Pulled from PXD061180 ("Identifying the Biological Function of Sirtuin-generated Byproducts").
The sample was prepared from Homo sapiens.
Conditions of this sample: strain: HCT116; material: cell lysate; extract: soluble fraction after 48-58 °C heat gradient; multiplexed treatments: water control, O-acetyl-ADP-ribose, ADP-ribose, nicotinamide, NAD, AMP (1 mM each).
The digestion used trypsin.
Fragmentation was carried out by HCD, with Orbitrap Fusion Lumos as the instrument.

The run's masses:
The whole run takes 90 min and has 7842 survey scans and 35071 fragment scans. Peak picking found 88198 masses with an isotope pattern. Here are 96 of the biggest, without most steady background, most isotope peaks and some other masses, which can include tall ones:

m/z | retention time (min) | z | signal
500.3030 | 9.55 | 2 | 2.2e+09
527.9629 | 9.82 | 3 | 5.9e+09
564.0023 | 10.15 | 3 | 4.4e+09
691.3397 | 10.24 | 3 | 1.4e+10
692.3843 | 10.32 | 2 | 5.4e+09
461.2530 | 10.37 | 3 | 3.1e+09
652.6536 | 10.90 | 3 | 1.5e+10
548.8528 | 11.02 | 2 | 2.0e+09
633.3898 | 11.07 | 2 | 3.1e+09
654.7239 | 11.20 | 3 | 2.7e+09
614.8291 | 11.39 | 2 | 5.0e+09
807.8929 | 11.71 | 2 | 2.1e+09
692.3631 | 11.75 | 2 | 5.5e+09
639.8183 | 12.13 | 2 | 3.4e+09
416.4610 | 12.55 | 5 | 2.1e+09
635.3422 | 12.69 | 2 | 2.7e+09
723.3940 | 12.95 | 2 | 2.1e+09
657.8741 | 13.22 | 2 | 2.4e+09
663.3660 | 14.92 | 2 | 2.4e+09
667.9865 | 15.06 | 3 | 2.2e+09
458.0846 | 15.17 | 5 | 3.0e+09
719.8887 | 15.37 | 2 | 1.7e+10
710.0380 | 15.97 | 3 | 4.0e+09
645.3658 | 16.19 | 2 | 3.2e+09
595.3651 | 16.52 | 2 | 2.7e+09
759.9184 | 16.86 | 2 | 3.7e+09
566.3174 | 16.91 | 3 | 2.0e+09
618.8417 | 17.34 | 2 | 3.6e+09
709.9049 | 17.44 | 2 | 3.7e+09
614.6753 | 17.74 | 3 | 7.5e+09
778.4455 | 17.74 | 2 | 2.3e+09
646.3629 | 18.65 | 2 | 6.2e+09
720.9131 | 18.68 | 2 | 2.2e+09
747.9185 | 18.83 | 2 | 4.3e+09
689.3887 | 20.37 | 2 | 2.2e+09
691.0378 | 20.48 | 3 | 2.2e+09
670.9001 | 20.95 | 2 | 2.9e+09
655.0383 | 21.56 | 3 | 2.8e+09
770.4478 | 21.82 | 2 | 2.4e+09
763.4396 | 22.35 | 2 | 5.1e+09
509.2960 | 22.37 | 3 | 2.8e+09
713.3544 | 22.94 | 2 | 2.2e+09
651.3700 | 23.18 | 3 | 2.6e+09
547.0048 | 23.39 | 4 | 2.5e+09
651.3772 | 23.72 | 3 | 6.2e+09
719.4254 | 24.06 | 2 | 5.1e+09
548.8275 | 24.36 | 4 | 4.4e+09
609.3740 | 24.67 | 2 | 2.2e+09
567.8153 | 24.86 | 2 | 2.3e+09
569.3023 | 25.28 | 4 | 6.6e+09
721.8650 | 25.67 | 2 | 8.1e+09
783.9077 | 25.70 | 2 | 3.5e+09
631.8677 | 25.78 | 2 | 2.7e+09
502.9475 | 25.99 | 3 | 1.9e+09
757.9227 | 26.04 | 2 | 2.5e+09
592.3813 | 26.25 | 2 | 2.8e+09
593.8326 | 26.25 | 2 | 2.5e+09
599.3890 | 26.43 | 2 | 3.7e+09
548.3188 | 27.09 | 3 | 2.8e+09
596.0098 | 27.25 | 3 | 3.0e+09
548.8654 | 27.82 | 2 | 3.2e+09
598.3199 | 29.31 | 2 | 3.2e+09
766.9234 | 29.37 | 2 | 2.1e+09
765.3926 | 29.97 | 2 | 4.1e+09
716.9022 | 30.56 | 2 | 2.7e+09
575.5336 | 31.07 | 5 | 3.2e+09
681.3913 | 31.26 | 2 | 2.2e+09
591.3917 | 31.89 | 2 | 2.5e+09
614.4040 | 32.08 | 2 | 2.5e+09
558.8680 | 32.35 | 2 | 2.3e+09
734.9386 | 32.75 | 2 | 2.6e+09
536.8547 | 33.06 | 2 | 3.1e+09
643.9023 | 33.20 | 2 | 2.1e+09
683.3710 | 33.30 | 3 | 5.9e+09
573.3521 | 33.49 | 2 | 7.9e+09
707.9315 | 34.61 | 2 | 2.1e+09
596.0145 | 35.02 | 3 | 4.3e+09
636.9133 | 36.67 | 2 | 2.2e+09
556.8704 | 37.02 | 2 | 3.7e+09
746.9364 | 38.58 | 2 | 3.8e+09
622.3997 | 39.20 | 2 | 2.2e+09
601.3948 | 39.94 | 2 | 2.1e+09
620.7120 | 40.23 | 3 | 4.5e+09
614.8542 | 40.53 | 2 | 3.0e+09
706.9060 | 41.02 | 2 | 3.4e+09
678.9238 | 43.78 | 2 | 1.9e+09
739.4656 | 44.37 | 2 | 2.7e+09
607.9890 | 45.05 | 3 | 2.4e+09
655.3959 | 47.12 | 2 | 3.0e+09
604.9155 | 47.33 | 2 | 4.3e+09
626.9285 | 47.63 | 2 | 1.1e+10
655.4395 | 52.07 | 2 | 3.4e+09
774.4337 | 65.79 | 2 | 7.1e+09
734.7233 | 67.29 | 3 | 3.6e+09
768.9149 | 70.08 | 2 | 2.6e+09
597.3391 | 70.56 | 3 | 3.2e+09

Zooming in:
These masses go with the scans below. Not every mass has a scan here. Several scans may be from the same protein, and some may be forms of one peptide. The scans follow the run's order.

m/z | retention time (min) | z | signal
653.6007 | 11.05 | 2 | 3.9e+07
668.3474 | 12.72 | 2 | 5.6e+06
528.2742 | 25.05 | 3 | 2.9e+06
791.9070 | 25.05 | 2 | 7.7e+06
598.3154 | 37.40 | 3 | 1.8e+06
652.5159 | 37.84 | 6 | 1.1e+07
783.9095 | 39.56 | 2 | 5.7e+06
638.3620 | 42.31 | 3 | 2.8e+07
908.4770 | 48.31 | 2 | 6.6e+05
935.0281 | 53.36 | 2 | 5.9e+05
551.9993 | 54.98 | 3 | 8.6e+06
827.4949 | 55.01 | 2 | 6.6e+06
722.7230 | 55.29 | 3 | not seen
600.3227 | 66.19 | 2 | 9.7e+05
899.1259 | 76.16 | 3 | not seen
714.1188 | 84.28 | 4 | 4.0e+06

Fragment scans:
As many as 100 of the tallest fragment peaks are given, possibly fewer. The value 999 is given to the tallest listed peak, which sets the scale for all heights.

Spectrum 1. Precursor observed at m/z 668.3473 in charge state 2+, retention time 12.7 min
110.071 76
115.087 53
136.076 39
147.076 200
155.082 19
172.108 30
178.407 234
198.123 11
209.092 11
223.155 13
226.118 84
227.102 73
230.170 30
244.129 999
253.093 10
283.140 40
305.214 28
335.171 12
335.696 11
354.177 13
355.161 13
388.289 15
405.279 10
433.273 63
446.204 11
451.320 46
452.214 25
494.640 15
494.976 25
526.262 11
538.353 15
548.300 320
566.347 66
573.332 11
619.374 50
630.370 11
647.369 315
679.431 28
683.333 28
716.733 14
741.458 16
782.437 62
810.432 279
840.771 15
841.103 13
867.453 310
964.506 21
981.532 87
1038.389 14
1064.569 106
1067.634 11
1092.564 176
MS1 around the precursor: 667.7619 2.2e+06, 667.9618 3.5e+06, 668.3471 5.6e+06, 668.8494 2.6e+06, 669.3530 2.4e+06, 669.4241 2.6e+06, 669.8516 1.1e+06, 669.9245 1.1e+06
Best hit: [+304.2071]-QDVYGPQPQ
Probability: 99%
Alternative assignments: none
Source protein: Catenin delta-1 (CTNND1, O60716)
Matched peaks: 244.129: y2; 548.300: b2; 647.369: b3; 867.453: b5; 810.432: b4; 147.076: y1; 1092.564: b7; 1064.569: a7; 226.118: y2-H2O; 227.102: y2-NH3; 433.273: b1; 782.437: a4; 619.374: a3; 283.140: internal-GPQ; 136.076: imm Y; 305.214: whole tag; 452.214: y4-NH3; 964.506: b6; 155.082: internal-GP; 354.177: y3-H2O; 355.161: y3-NH3; 526.262: y5; 446.204: internal-YGPQ; 405.279: a1

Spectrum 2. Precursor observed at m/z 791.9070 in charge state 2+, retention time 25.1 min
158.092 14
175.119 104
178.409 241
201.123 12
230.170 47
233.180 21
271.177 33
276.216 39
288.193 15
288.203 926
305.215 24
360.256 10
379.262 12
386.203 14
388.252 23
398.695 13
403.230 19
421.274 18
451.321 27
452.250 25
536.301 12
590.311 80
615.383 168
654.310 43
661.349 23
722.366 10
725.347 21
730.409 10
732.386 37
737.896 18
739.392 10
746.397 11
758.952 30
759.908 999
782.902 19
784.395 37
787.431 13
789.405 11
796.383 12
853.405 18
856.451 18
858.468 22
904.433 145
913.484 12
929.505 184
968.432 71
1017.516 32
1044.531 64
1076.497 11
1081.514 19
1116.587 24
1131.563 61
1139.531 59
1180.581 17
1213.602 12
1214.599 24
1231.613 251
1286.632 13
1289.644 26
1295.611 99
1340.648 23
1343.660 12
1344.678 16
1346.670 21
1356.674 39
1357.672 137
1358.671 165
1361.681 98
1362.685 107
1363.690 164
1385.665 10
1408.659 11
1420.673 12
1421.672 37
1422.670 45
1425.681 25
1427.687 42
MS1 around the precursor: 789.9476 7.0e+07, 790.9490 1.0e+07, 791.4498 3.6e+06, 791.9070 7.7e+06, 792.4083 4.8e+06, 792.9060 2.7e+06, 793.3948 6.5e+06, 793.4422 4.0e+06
Best hit: [+304.2071]-M[+15.9949]SDAAGDIVDIR
Probability: 99%
Alternative assignments: none
Source protein: Unconventional prefoldin RPB5 interactor 1 (URI1, O94763)
Matched peaks: 759.908: precursor-CH4SO^2; 288.203: y2; 1231.613: b10-CH4SO; 929.505: y9; 615.383: y5; 904.433: b7-CH4SO; 175.119: y1; 1295.611: b10; 590.311: b3-CH4SO; 968.432: b7; 1044.531: y10; 1131.563: y11; 654.310: b3; 732.386: b5-CH4SO; 271.177: y2-NH3; 1017.516: b8-CH4SO; 452.250: b1; 305.215: whole tag; 1116.587: b9-CH4SO; 661.349: b4-CH4SO; 858.468: y8; 725.347: b4; 403.230: y3; 1081.514: b8; 782.902: precursor-H2O^2; 853.405: b6; 1180.581: b9; 386.203: y3-NH3; 158.092: y1-NH3; 787.431: y7; 796.383: b5; 789.405: b6-CH4SO; 730.409: y6

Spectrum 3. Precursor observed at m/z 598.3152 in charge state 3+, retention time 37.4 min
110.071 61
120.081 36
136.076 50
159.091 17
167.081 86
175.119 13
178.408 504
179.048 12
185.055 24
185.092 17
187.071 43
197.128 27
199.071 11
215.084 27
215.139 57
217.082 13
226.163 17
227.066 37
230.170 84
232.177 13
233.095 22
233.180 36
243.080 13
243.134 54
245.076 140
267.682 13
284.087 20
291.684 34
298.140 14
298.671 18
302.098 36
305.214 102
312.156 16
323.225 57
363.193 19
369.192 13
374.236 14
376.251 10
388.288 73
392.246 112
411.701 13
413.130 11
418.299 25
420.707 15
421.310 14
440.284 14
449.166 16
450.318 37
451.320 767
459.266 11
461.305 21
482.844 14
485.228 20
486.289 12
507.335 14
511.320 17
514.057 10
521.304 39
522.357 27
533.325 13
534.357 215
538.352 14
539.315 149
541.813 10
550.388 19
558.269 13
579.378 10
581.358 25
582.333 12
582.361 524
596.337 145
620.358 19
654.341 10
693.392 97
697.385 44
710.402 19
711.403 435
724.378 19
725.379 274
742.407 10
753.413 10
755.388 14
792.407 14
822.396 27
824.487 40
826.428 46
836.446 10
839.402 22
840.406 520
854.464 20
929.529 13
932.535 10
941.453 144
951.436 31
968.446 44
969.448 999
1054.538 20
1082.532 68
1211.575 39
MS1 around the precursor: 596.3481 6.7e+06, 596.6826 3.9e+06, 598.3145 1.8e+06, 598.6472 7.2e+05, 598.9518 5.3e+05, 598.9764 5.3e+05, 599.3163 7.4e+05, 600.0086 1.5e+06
Best hit: [+304.2071]-SFGEDEIEMK[+304.2071]
Probability: 99%
Alternative assignments: none
Source protein: Putative rhophilin-2-like protein RHPN2P1 (RHPN2P1, A8MT19) (or a close relative)
Matched peaks: 969.448: b6; 451.320: y1; 582.361: y2; 840.406: b5; 711.403: y3; 725.379: b4; 539.315: b2; 596.337: b3; 941.453: a6; 245.076: internal-ED; 392.246: b1; 305.214: whole tag; 693.392: y3-H2O; 1082.532: b7; 215.139: internal-EI-CO; 243.134: internal-EI; 697.385: a4; 187.071: internal-GE; 824.487: y4; 521.304: b2-H2O; 1211.575: b8; 227.066: internal-ED-H2O; 302.098: internal-GED; 120.081: imm F; 291.684: y2^2; 951.436: b6-H2O; 822.396: b5-H2O; 284.087: internal-GED-H2O; 1054.538: a7; 226.163: y1^2; 511.320: a2; 449.166: internal-FGED; 217.082: internal-ED-CO

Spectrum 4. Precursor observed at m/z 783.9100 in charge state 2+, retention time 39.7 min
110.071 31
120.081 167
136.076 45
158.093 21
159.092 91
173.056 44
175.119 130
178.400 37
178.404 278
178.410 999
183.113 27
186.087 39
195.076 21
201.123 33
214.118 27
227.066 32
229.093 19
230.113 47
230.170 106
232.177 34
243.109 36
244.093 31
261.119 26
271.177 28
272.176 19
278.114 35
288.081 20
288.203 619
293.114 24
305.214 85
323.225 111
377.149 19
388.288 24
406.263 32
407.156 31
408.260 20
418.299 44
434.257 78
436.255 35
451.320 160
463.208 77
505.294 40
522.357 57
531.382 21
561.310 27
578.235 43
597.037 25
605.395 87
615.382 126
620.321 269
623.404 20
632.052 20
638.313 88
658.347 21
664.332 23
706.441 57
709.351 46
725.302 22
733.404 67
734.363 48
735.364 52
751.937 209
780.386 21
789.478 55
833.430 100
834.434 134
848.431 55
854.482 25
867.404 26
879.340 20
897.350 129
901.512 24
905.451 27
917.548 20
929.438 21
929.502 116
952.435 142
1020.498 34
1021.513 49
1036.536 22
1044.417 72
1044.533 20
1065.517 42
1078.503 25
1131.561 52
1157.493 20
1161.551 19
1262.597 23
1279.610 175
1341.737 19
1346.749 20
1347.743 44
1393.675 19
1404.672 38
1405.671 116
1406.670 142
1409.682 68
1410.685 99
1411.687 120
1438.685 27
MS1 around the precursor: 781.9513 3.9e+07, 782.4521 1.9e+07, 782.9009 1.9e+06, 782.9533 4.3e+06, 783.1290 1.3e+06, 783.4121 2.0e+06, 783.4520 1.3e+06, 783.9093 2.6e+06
Against scan 2, this peptide measures about 15.99 Da lighter. Recurring here: scan 2's y1, y2, y5, y9, y10 and y11. Shifted by that mass: that scan's b1 to 436.255, b3 to 638.313, b4 to 709.351, b5 to 780.386, b7 to 952.435.
Best hit: [+304.2071]-MSDAAGDIVDIR
Probability: 99%
Alternative assignments: none
Source protein: Unconventional prefoldin RPB5 interactor 1 (URI1, O94763)
Matched peaks: 288.203: y2; 1279.610: b10; 952.435: b7; 175.119: y1; 615.382: y5; 929.502: y9; 638.313: b3; 305.214: whole tag; 1131.561: y11; 709.351: b4; 1065.517: b8; 436.255: b1; 244.093: internal-AGD; 271.177: y2-NH3; 158.093: y1-NH3; 780.386: b5; 1044.533: y10; 408.260: a1

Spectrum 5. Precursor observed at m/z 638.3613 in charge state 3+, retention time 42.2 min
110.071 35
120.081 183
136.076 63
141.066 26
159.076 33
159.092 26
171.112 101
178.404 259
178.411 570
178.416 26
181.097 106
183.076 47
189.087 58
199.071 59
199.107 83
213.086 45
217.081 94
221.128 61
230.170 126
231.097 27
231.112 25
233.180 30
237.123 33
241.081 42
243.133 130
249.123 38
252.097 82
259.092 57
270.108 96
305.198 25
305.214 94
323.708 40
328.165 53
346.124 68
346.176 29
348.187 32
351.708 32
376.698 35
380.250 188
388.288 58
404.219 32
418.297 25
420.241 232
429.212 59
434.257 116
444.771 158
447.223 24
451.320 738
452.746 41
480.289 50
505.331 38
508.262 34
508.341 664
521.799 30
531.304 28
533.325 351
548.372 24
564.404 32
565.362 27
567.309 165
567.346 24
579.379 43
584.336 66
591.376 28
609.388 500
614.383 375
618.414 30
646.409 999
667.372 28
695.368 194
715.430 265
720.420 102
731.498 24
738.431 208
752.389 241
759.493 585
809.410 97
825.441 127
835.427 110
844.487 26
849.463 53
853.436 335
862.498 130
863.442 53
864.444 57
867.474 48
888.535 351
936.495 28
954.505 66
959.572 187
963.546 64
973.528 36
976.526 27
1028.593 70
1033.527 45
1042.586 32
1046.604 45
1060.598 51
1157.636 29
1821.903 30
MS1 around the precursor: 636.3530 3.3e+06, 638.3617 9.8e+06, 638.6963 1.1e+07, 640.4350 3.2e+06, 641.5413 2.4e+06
Best hit: [+304.2071]-EVLLEASEETGK[+304.2071]
Probability: 99%
Alternative assignments: none
Source protein: Unconventional prefoldin RPB5 interactor 1 (URI1, O94763)
Matched peaks: 646.409: b3; 451.320: y1; 508.341: y2; 759.493: b4; 609.388: y3; 888.535: b5; 533.325: b2; 738.431: y4; 959.572: b6; 243.133: internal-LE; 434.257: b1; 720.420: y4-H2O; 305.214: whole tag; 217.081: internal-SE; 1028.593: b7-H2O; 346.124: internal-SEE; 954.505: y6; 199.071: internal-SE-H2O; 189.087: internal-SE-CO; 259.092: internal-EE; 849.463: y5-H2O; 867.474: y5; 213.086: internal-ET-H2O; 1046.604: b7; 241.081: internal-EE-H2O; 505.331: a2; 159.076: internal-AS; 618.414: a3; 1157.636: b8-H2O; 591.376: y3-H2O; 936.495: y6-H2O; 231.097: internal-ET; 141.066: internal-AS-H2O; 305.198: y3^2; 731.498: a4

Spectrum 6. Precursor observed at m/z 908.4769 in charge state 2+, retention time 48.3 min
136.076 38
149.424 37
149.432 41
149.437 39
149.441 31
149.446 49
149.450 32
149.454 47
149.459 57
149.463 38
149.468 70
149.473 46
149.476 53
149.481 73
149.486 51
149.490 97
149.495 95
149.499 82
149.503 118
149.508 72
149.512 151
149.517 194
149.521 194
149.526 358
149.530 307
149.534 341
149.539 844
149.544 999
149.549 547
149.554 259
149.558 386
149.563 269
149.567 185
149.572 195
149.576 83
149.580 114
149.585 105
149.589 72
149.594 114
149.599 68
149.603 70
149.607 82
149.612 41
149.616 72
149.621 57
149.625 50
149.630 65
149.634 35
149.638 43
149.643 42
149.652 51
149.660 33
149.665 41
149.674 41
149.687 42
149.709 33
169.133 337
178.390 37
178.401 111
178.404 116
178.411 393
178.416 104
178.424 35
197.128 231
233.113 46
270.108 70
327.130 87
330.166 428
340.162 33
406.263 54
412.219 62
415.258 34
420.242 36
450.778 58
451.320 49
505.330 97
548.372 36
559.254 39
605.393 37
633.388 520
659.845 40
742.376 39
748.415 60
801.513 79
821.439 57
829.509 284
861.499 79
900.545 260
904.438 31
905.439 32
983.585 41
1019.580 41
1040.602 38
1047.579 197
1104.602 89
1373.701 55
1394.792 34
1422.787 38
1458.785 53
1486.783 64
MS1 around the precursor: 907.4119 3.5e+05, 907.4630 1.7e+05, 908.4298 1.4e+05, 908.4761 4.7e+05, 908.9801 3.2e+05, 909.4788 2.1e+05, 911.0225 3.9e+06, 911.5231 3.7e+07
Best hit: [+304.2071]-TVQPVAM[+15.9949]GPDGLPVD
Probability: 99%
Alternative assignments: none
Source protein: Catenin delta-1 (CTNND1, O60716)
Matched peaks: 633.388: b3; 330.166: y3; 829.509: b5; 900.545: b6; 1047.579: b7; 505.330: b2; 1104.602: b8; 801.513: a5; 1486.783: b12; 1373.701: b11; 406.263: b1; 1458.785: a12; 233.113: y2; 983.585: b7-CH4SO; 1019.580: a7; 1422.787: b12-CH4SO; 1040.602: b8-CH4SO; 605.393: a3

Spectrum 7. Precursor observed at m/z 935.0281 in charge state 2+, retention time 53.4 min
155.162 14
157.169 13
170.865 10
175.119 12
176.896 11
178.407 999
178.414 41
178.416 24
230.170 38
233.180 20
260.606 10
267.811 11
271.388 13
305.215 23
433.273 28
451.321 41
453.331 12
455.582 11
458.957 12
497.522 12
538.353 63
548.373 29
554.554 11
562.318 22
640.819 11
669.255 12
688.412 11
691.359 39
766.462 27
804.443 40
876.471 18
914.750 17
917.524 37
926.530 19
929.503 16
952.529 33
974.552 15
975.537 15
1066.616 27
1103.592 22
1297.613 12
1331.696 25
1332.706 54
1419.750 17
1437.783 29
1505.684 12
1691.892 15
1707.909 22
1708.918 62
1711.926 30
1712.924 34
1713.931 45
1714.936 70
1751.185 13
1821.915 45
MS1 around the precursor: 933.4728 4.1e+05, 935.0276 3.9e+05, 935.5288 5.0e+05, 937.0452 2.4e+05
Best hit: [+304.2071]-QEELLGELDSK[+304.2071]
Probability: 99%
Alternative assignments: none
Source protein: Unconventional prefoldin RPB5 interactor 1 (URI1, O94763)
Matched peaks: 538.353: y2; 451.321: y1; 804.443: b4; 691.359: b3; 917.524: b5; 952.529: y6; 433.273: b1; 766.462: y4; 1331.696: b9; 305.215: whole tag; 562.318: b2; 1103.592: b7; 1419.750: y10-NH3; 974.552: b6

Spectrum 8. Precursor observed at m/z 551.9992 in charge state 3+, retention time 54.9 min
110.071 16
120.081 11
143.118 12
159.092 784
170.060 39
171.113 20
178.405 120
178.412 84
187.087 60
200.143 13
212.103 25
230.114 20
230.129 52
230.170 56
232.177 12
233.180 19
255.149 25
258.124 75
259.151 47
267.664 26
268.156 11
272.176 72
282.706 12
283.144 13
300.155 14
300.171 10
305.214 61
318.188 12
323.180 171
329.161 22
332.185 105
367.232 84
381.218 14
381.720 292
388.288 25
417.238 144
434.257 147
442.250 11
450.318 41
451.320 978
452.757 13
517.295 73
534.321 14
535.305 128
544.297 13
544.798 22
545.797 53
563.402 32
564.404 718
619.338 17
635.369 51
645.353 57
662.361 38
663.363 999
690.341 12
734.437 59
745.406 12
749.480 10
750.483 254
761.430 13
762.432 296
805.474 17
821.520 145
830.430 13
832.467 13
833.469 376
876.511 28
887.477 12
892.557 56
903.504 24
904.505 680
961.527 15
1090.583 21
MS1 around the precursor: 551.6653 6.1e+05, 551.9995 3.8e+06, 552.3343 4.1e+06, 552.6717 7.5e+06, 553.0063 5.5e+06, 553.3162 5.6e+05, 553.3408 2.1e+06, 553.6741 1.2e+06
Best hit: [+304.2071]-ETQVAAWLK[+304.2071]
Probability: 99%
Alternative assignments: none
Source protein: HAUS augmin-like complex subunit 1 (HAUS1, Q96CS2)
Matched peaks: 663.363: b3; 451.320: y1; 159.092: imm W; 564.404: y2; 904.505: b6; 833.469: b5; 762.432: b4; 750.483: y3; 434.257: b1; 821.520: y4; 535.305: b2; 367.232: y3-NH3^2; 258.124: internal-AW; 517.295: b2-H2O; 272.176: internal-WL-CO; 305.214: whole tag; 734.437: a4; 645.353: b3-H2O; 892.557: y5; 230.129: internal-AW-CO; 635.369: a3; 876.511: a6; 212.103: internal-TQ-H2O; 329.161: internal-AAW; 1090.583: b7; 171.113: internal-VA; 230.114: internal-TQ; 805.474: a5; 143.118: internal-VA-CO; 745.406: b4-NH3; 282.706: y2^2; 887.477: b6-NH3; 300.171: internal-WL

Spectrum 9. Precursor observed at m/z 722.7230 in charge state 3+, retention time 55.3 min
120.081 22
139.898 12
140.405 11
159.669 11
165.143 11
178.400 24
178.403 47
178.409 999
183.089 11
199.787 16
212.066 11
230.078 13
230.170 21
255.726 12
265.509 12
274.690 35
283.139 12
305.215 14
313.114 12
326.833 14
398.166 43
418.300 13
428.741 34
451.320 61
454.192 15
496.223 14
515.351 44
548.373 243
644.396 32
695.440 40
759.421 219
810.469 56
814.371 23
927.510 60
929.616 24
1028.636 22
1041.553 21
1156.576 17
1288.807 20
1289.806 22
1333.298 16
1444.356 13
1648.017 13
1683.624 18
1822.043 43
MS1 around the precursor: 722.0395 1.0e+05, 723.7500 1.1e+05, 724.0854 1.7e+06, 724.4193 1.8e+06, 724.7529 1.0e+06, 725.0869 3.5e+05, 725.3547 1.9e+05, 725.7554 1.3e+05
Best hit: [+304.2071]-PIEDPANDTVDFPK[+304.2071]
Probability: 99%
Alternative assignments: none
Source protein: Catenin delta-1 (CTNND1, O60716)
Matched peaks: 548.373: y2; 759.421: b4; 451.320: y1; 927.510: b6; 810.469: y4; 515.351: b2; 398.166: internal-DPAN; 695.440: y3; 274.690: y2^2; 644.396: b3; 120.081: imm F; 1041.553: b7; 1156.576: b8; 305.215: whole tag; 283.139: internal-PAN

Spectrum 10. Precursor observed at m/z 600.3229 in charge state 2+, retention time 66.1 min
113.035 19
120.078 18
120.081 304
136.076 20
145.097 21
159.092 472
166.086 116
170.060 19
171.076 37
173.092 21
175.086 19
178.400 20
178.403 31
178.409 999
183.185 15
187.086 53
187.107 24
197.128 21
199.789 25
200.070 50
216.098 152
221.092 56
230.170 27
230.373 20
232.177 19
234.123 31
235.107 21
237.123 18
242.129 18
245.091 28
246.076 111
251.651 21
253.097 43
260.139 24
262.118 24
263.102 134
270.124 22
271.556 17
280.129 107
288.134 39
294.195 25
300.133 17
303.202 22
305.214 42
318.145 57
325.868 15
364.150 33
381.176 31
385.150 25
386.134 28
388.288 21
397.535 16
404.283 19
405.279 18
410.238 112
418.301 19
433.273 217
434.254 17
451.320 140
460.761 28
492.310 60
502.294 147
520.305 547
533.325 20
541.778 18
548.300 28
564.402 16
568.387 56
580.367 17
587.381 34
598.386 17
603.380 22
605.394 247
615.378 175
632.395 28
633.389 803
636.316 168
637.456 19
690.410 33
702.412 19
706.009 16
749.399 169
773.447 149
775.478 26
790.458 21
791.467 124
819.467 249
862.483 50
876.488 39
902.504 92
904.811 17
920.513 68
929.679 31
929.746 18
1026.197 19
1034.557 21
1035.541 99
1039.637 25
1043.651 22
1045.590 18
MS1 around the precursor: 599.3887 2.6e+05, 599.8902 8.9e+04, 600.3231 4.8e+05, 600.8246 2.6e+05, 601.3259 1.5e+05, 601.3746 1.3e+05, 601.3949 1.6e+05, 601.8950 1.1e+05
Best hit: [+304.2071]-QSIWTNF
Probability: 99%
Alternative assignments: none
Source protein: Long-chain fatty acid transport protein 4 (SLC27A4, Q6P1M0)
Matched peaks: 633.389: b3; 520.305: b2; 159.092: imm W; 120.081: imm F; 819.467: b4; 605.394: a3; 433.273: b1; 615.378: b3-H2O; 216.098: internal-TN; 502.294: b2-H2O; 263.102: y2-NH3; 166.086: y1; 280.129: y2; 902.504: b5-H2O; 920.513: b5; 492.310: a2; 305.214: whole tag; 288.134: internal-WT; 364.150: y3-NH3; 381.176: y3; 262.118: y2-H2O; 260.139: internal-WT-CO; 270.124: internal-WT-H2O; 1034.557: b6; 405.279: a1

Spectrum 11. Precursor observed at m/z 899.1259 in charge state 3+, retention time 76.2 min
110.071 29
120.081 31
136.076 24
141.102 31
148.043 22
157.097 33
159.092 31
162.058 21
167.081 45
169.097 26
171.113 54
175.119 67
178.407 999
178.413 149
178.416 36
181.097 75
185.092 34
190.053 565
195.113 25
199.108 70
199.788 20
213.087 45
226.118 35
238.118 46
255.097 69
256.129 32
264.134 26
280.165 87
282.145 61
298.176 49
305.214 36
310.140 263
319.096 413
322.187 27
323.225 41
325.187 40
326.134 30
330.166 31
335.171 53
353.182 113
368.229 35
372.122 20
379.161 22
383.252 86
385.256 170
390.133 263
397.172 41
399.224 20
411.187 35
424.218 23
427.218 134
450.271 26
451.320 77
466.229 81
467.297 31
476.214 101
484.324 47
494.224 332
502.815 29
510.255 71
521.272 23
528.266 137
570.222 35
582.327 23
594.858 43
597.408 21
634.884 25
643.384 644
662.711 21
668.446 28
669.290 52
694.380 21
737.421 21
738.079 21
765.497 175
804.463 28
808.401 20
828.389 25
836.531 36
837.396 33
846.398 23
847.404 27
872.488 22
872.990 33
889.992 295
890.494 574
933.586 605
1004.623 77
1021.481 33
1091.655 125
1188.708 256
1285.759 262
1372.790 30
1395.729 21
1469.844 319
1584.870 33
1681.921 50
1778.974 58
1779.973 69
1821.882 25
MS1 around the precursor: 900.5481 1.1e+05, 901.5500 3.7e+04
Best hit: [+42.0106]-M[+15.9949]EAPTVETPPDPSPPSAPAPALVPLR
Probability: 99%
Alternative assignments: none
Source protein: Unconventional prefoldin RPB5 interactor 1 (URI1, O94763)
Matched peaks: 643.384: y13^2; 933.586: y9; 890.494: y18^2 isotope; 190.053: b1; 319.096: b2; 494.224: internal-PPDPS; 1469.844: y15; 889.992: y18^2; 310.140: internal-PPD; 390.133: b3; 1285.759: y13; 1188.708: y12; 765.497: y7; 385.256: y3; 528.266: internal-PTVET; 427.218: internal-PTVE; 1091.655: y11; 353.182: internal-PPSA; 280.165: internal-PTV-H2O; 383.252: y7^2; 466.229: internal-PSPPS; 1004.623: y10; 181.097: internal-PT-H2O; 199.108: internal-PT; 1779.973: y18 isotope; 255.097: b2-CH4SO; 175.119: y1; 282.145: internal-PSP; 1778.974: y18; 171.113: internal-PT-CO; 669.290: b6-H2O; 1681.921: y17; 298.176: internal-PTV; 484.324: y4; 238.118: internal-PSA-H2O; 213.087: internal-PD; 167.081: internal-PS-H2O; 594.858: y12^2; 397.172: internal-PDPS; 836.531: y8; 570.222: b5-H2O; 411.187: internal-TPPD; 368.229: y3-NH3; 185.092: internal-PS; 1584.870: y16; 157.097: internal-PS-CO; 256.129: internal-PSA; 141.102: internal-AP-CO; 467.297: y9^2; 330.166: internal-TVE; 326.134: b3-CH4SO; 1372.790: y14; 502.815: y10^2; 668.446: y6; 264.134: internal-PSP-H2O; 169.097: internal-AP; 450.271: internal-PAPAL; 195.113: internal-PP; 521.272: internal-PPSAPA; 424.218: internal-PSAPA; 597.408: y5; 162.058: a1; 372.122: b3-H2O

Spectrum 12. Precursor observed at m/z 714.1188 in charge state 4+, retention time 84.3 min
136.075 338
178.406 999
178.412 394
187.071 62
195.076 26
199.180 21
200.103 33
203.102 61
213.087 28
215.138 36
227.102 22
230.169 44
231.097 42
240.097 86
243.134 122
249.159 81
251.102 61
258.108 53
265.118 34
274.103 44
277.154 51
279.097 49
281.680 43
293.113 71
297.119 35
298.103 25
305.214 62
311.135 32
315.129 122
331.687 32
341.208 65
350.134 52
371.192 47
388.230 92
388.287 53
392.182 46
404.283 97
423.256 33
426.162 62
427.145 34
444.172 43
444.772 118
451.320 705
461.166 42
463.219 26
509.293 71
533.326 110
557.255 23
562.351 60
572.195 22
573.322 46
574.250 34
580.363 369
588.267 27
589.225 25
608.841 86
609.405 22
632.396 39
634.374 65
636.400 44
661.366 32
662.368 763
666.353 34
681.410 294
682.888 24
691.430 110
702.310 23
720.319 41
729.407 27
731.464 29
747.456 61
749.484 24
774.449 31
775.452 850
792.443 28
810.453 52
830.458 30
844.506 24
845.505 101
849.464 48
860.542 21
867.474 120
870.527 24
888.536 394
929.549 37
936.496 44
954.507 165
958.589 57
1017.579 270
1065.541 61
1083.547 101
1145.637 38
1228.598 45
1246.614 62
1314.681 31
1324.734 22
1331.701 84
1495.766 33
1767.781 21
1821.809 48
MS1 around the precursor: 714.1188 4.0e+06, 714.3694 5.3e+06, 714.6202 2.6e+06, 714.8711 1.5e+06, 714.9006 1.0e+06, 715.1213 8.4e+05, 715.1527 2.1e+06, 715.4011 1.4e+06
Best hit: [+304.2071]-VEEILEQADYLYESGETEK[+304.2071]
Probability: 99%
Alternative assignments: none
Source protein: Regulator of microtubule dynamics protein 1 (RMDN1, Q96DB5)
Matched peaks: 775.452: b4; 662.368: b3; 451.320: y1; 888.536: b5; 580.363: y2; 136.075: imm Y; 681.410: y3; 1017.579: b6; 954.507: y6; 243.134: internal-EI; 315.129: internal-QAD; 867.474: y5; 533.326: b2; 1083.547: y7; 404.283: b1; 240.097: internal-EQ-H2O; 1331.701: b9; 249.159: internal-YL-CO; 293.113: internal-YE; 634.374: a3; 341.208: y3^2; 305.214: whole tag; 187.071: internal-AD; 1246.614: y8; 747.456: a4; 1065.541: y7-H2O; 251.102: internal-DY-CO; 203.102: internal-ET-CO; 562.351: y2-H2O; 258.108: internal-EQ; 350.134: internal-ADY; 810.453: y4; 277.154: internal-YL; 279.097: internal-DY; 849.464: y5-H2O; 371.192: internal-LEQ; 392.182: internal-DYL; 1228.598: y8-H2O; 274.103: internal-ESG; 936.496: y6-H2O; 444.172: internal-EQAD; 281.680: y2-H2O^2; 231.097: internal-ET; 1145.637: b7; 215.138: internal-EI-CO; 265.118: internal-YE-CO; 200.103: internal-QA; 1314.681: b9-NH3; 213.087: internal-ET-H2O; 792.443: y4-H2O; 463.219: internal-ADYL; 870.527: b5-H2O; 860.542: a5

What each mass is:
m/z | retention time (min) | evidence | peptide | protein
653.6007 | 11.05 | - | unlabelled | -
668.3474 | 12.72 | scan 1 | [+304.2071]-QDVYGPQPQ | CTNND1
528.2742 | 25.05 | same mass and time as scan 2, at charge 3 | [+304.2071]-M[+15.9949]SDAAGDIVDIR | URI1
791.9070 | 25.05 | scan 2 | [+304.2071]-M[+15.9949]SDAAGDIVDIR | URI1
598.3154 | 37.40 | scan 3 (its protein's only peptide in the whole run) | [+304.2071]-SFGEDEIEMK[+304.2071] | RHPN2P1 (or a close relative) (rests on one peptide)
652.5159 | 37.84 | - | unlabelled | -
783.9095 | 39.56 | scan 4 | [+304.2071]-MSDAAGDIVDIR | URI1
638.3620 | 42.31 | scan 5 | [+304.2071]-EVLLEASEETGK[+304.2071] | URI1
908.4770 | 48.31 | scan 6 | [+304.2071]-TVQPVAM[+15.9949]GPDGLPVD | CTNND1
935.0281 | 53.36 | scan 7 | [+304.2071]-QEELLGELDSK[+304.2071] | URI1
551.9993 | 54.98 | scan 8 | [+304.2071]-ETQVAAWLK[+304.2071] | HAUS1
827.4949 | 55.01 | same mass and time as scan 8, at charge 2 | [+304.2071]-ETQVAAWLK[+304.2071] | HAUS1
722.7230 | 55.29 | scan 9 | [+304.2071]-PIEDPANDTVDFPK[+304.2071] | CTNND1
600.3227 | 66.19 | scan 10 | [+304.2071]-QSIWTNF | SLC27A4
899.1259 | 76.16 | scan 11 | [+42.0106]-M[+15.9949]EAPTVETPPDPSPPSAPAPALVPLR | URI1
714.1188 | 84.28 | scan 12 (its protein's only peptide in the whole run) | [+304.2071]-VEEILEQADYLYESGETEK[+304.2071] | RMDN1 (rests on one peptide)

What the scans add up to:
- Scans 1, 6 and 9: 3 peptides of Catenin delta-1 (CTNND1, O60716). These scans cover residues 152-166, 254-262 and 635-648 of its 968 residues.
- Scans 2, 4, 5, 7 and 11: 4 peptides of Unconventional prefoldin RPB5 interactor 1 (URI1, O94763). These scans cover residues 1-26, 151-162, 220-230 and 510-521 of its 535 residues.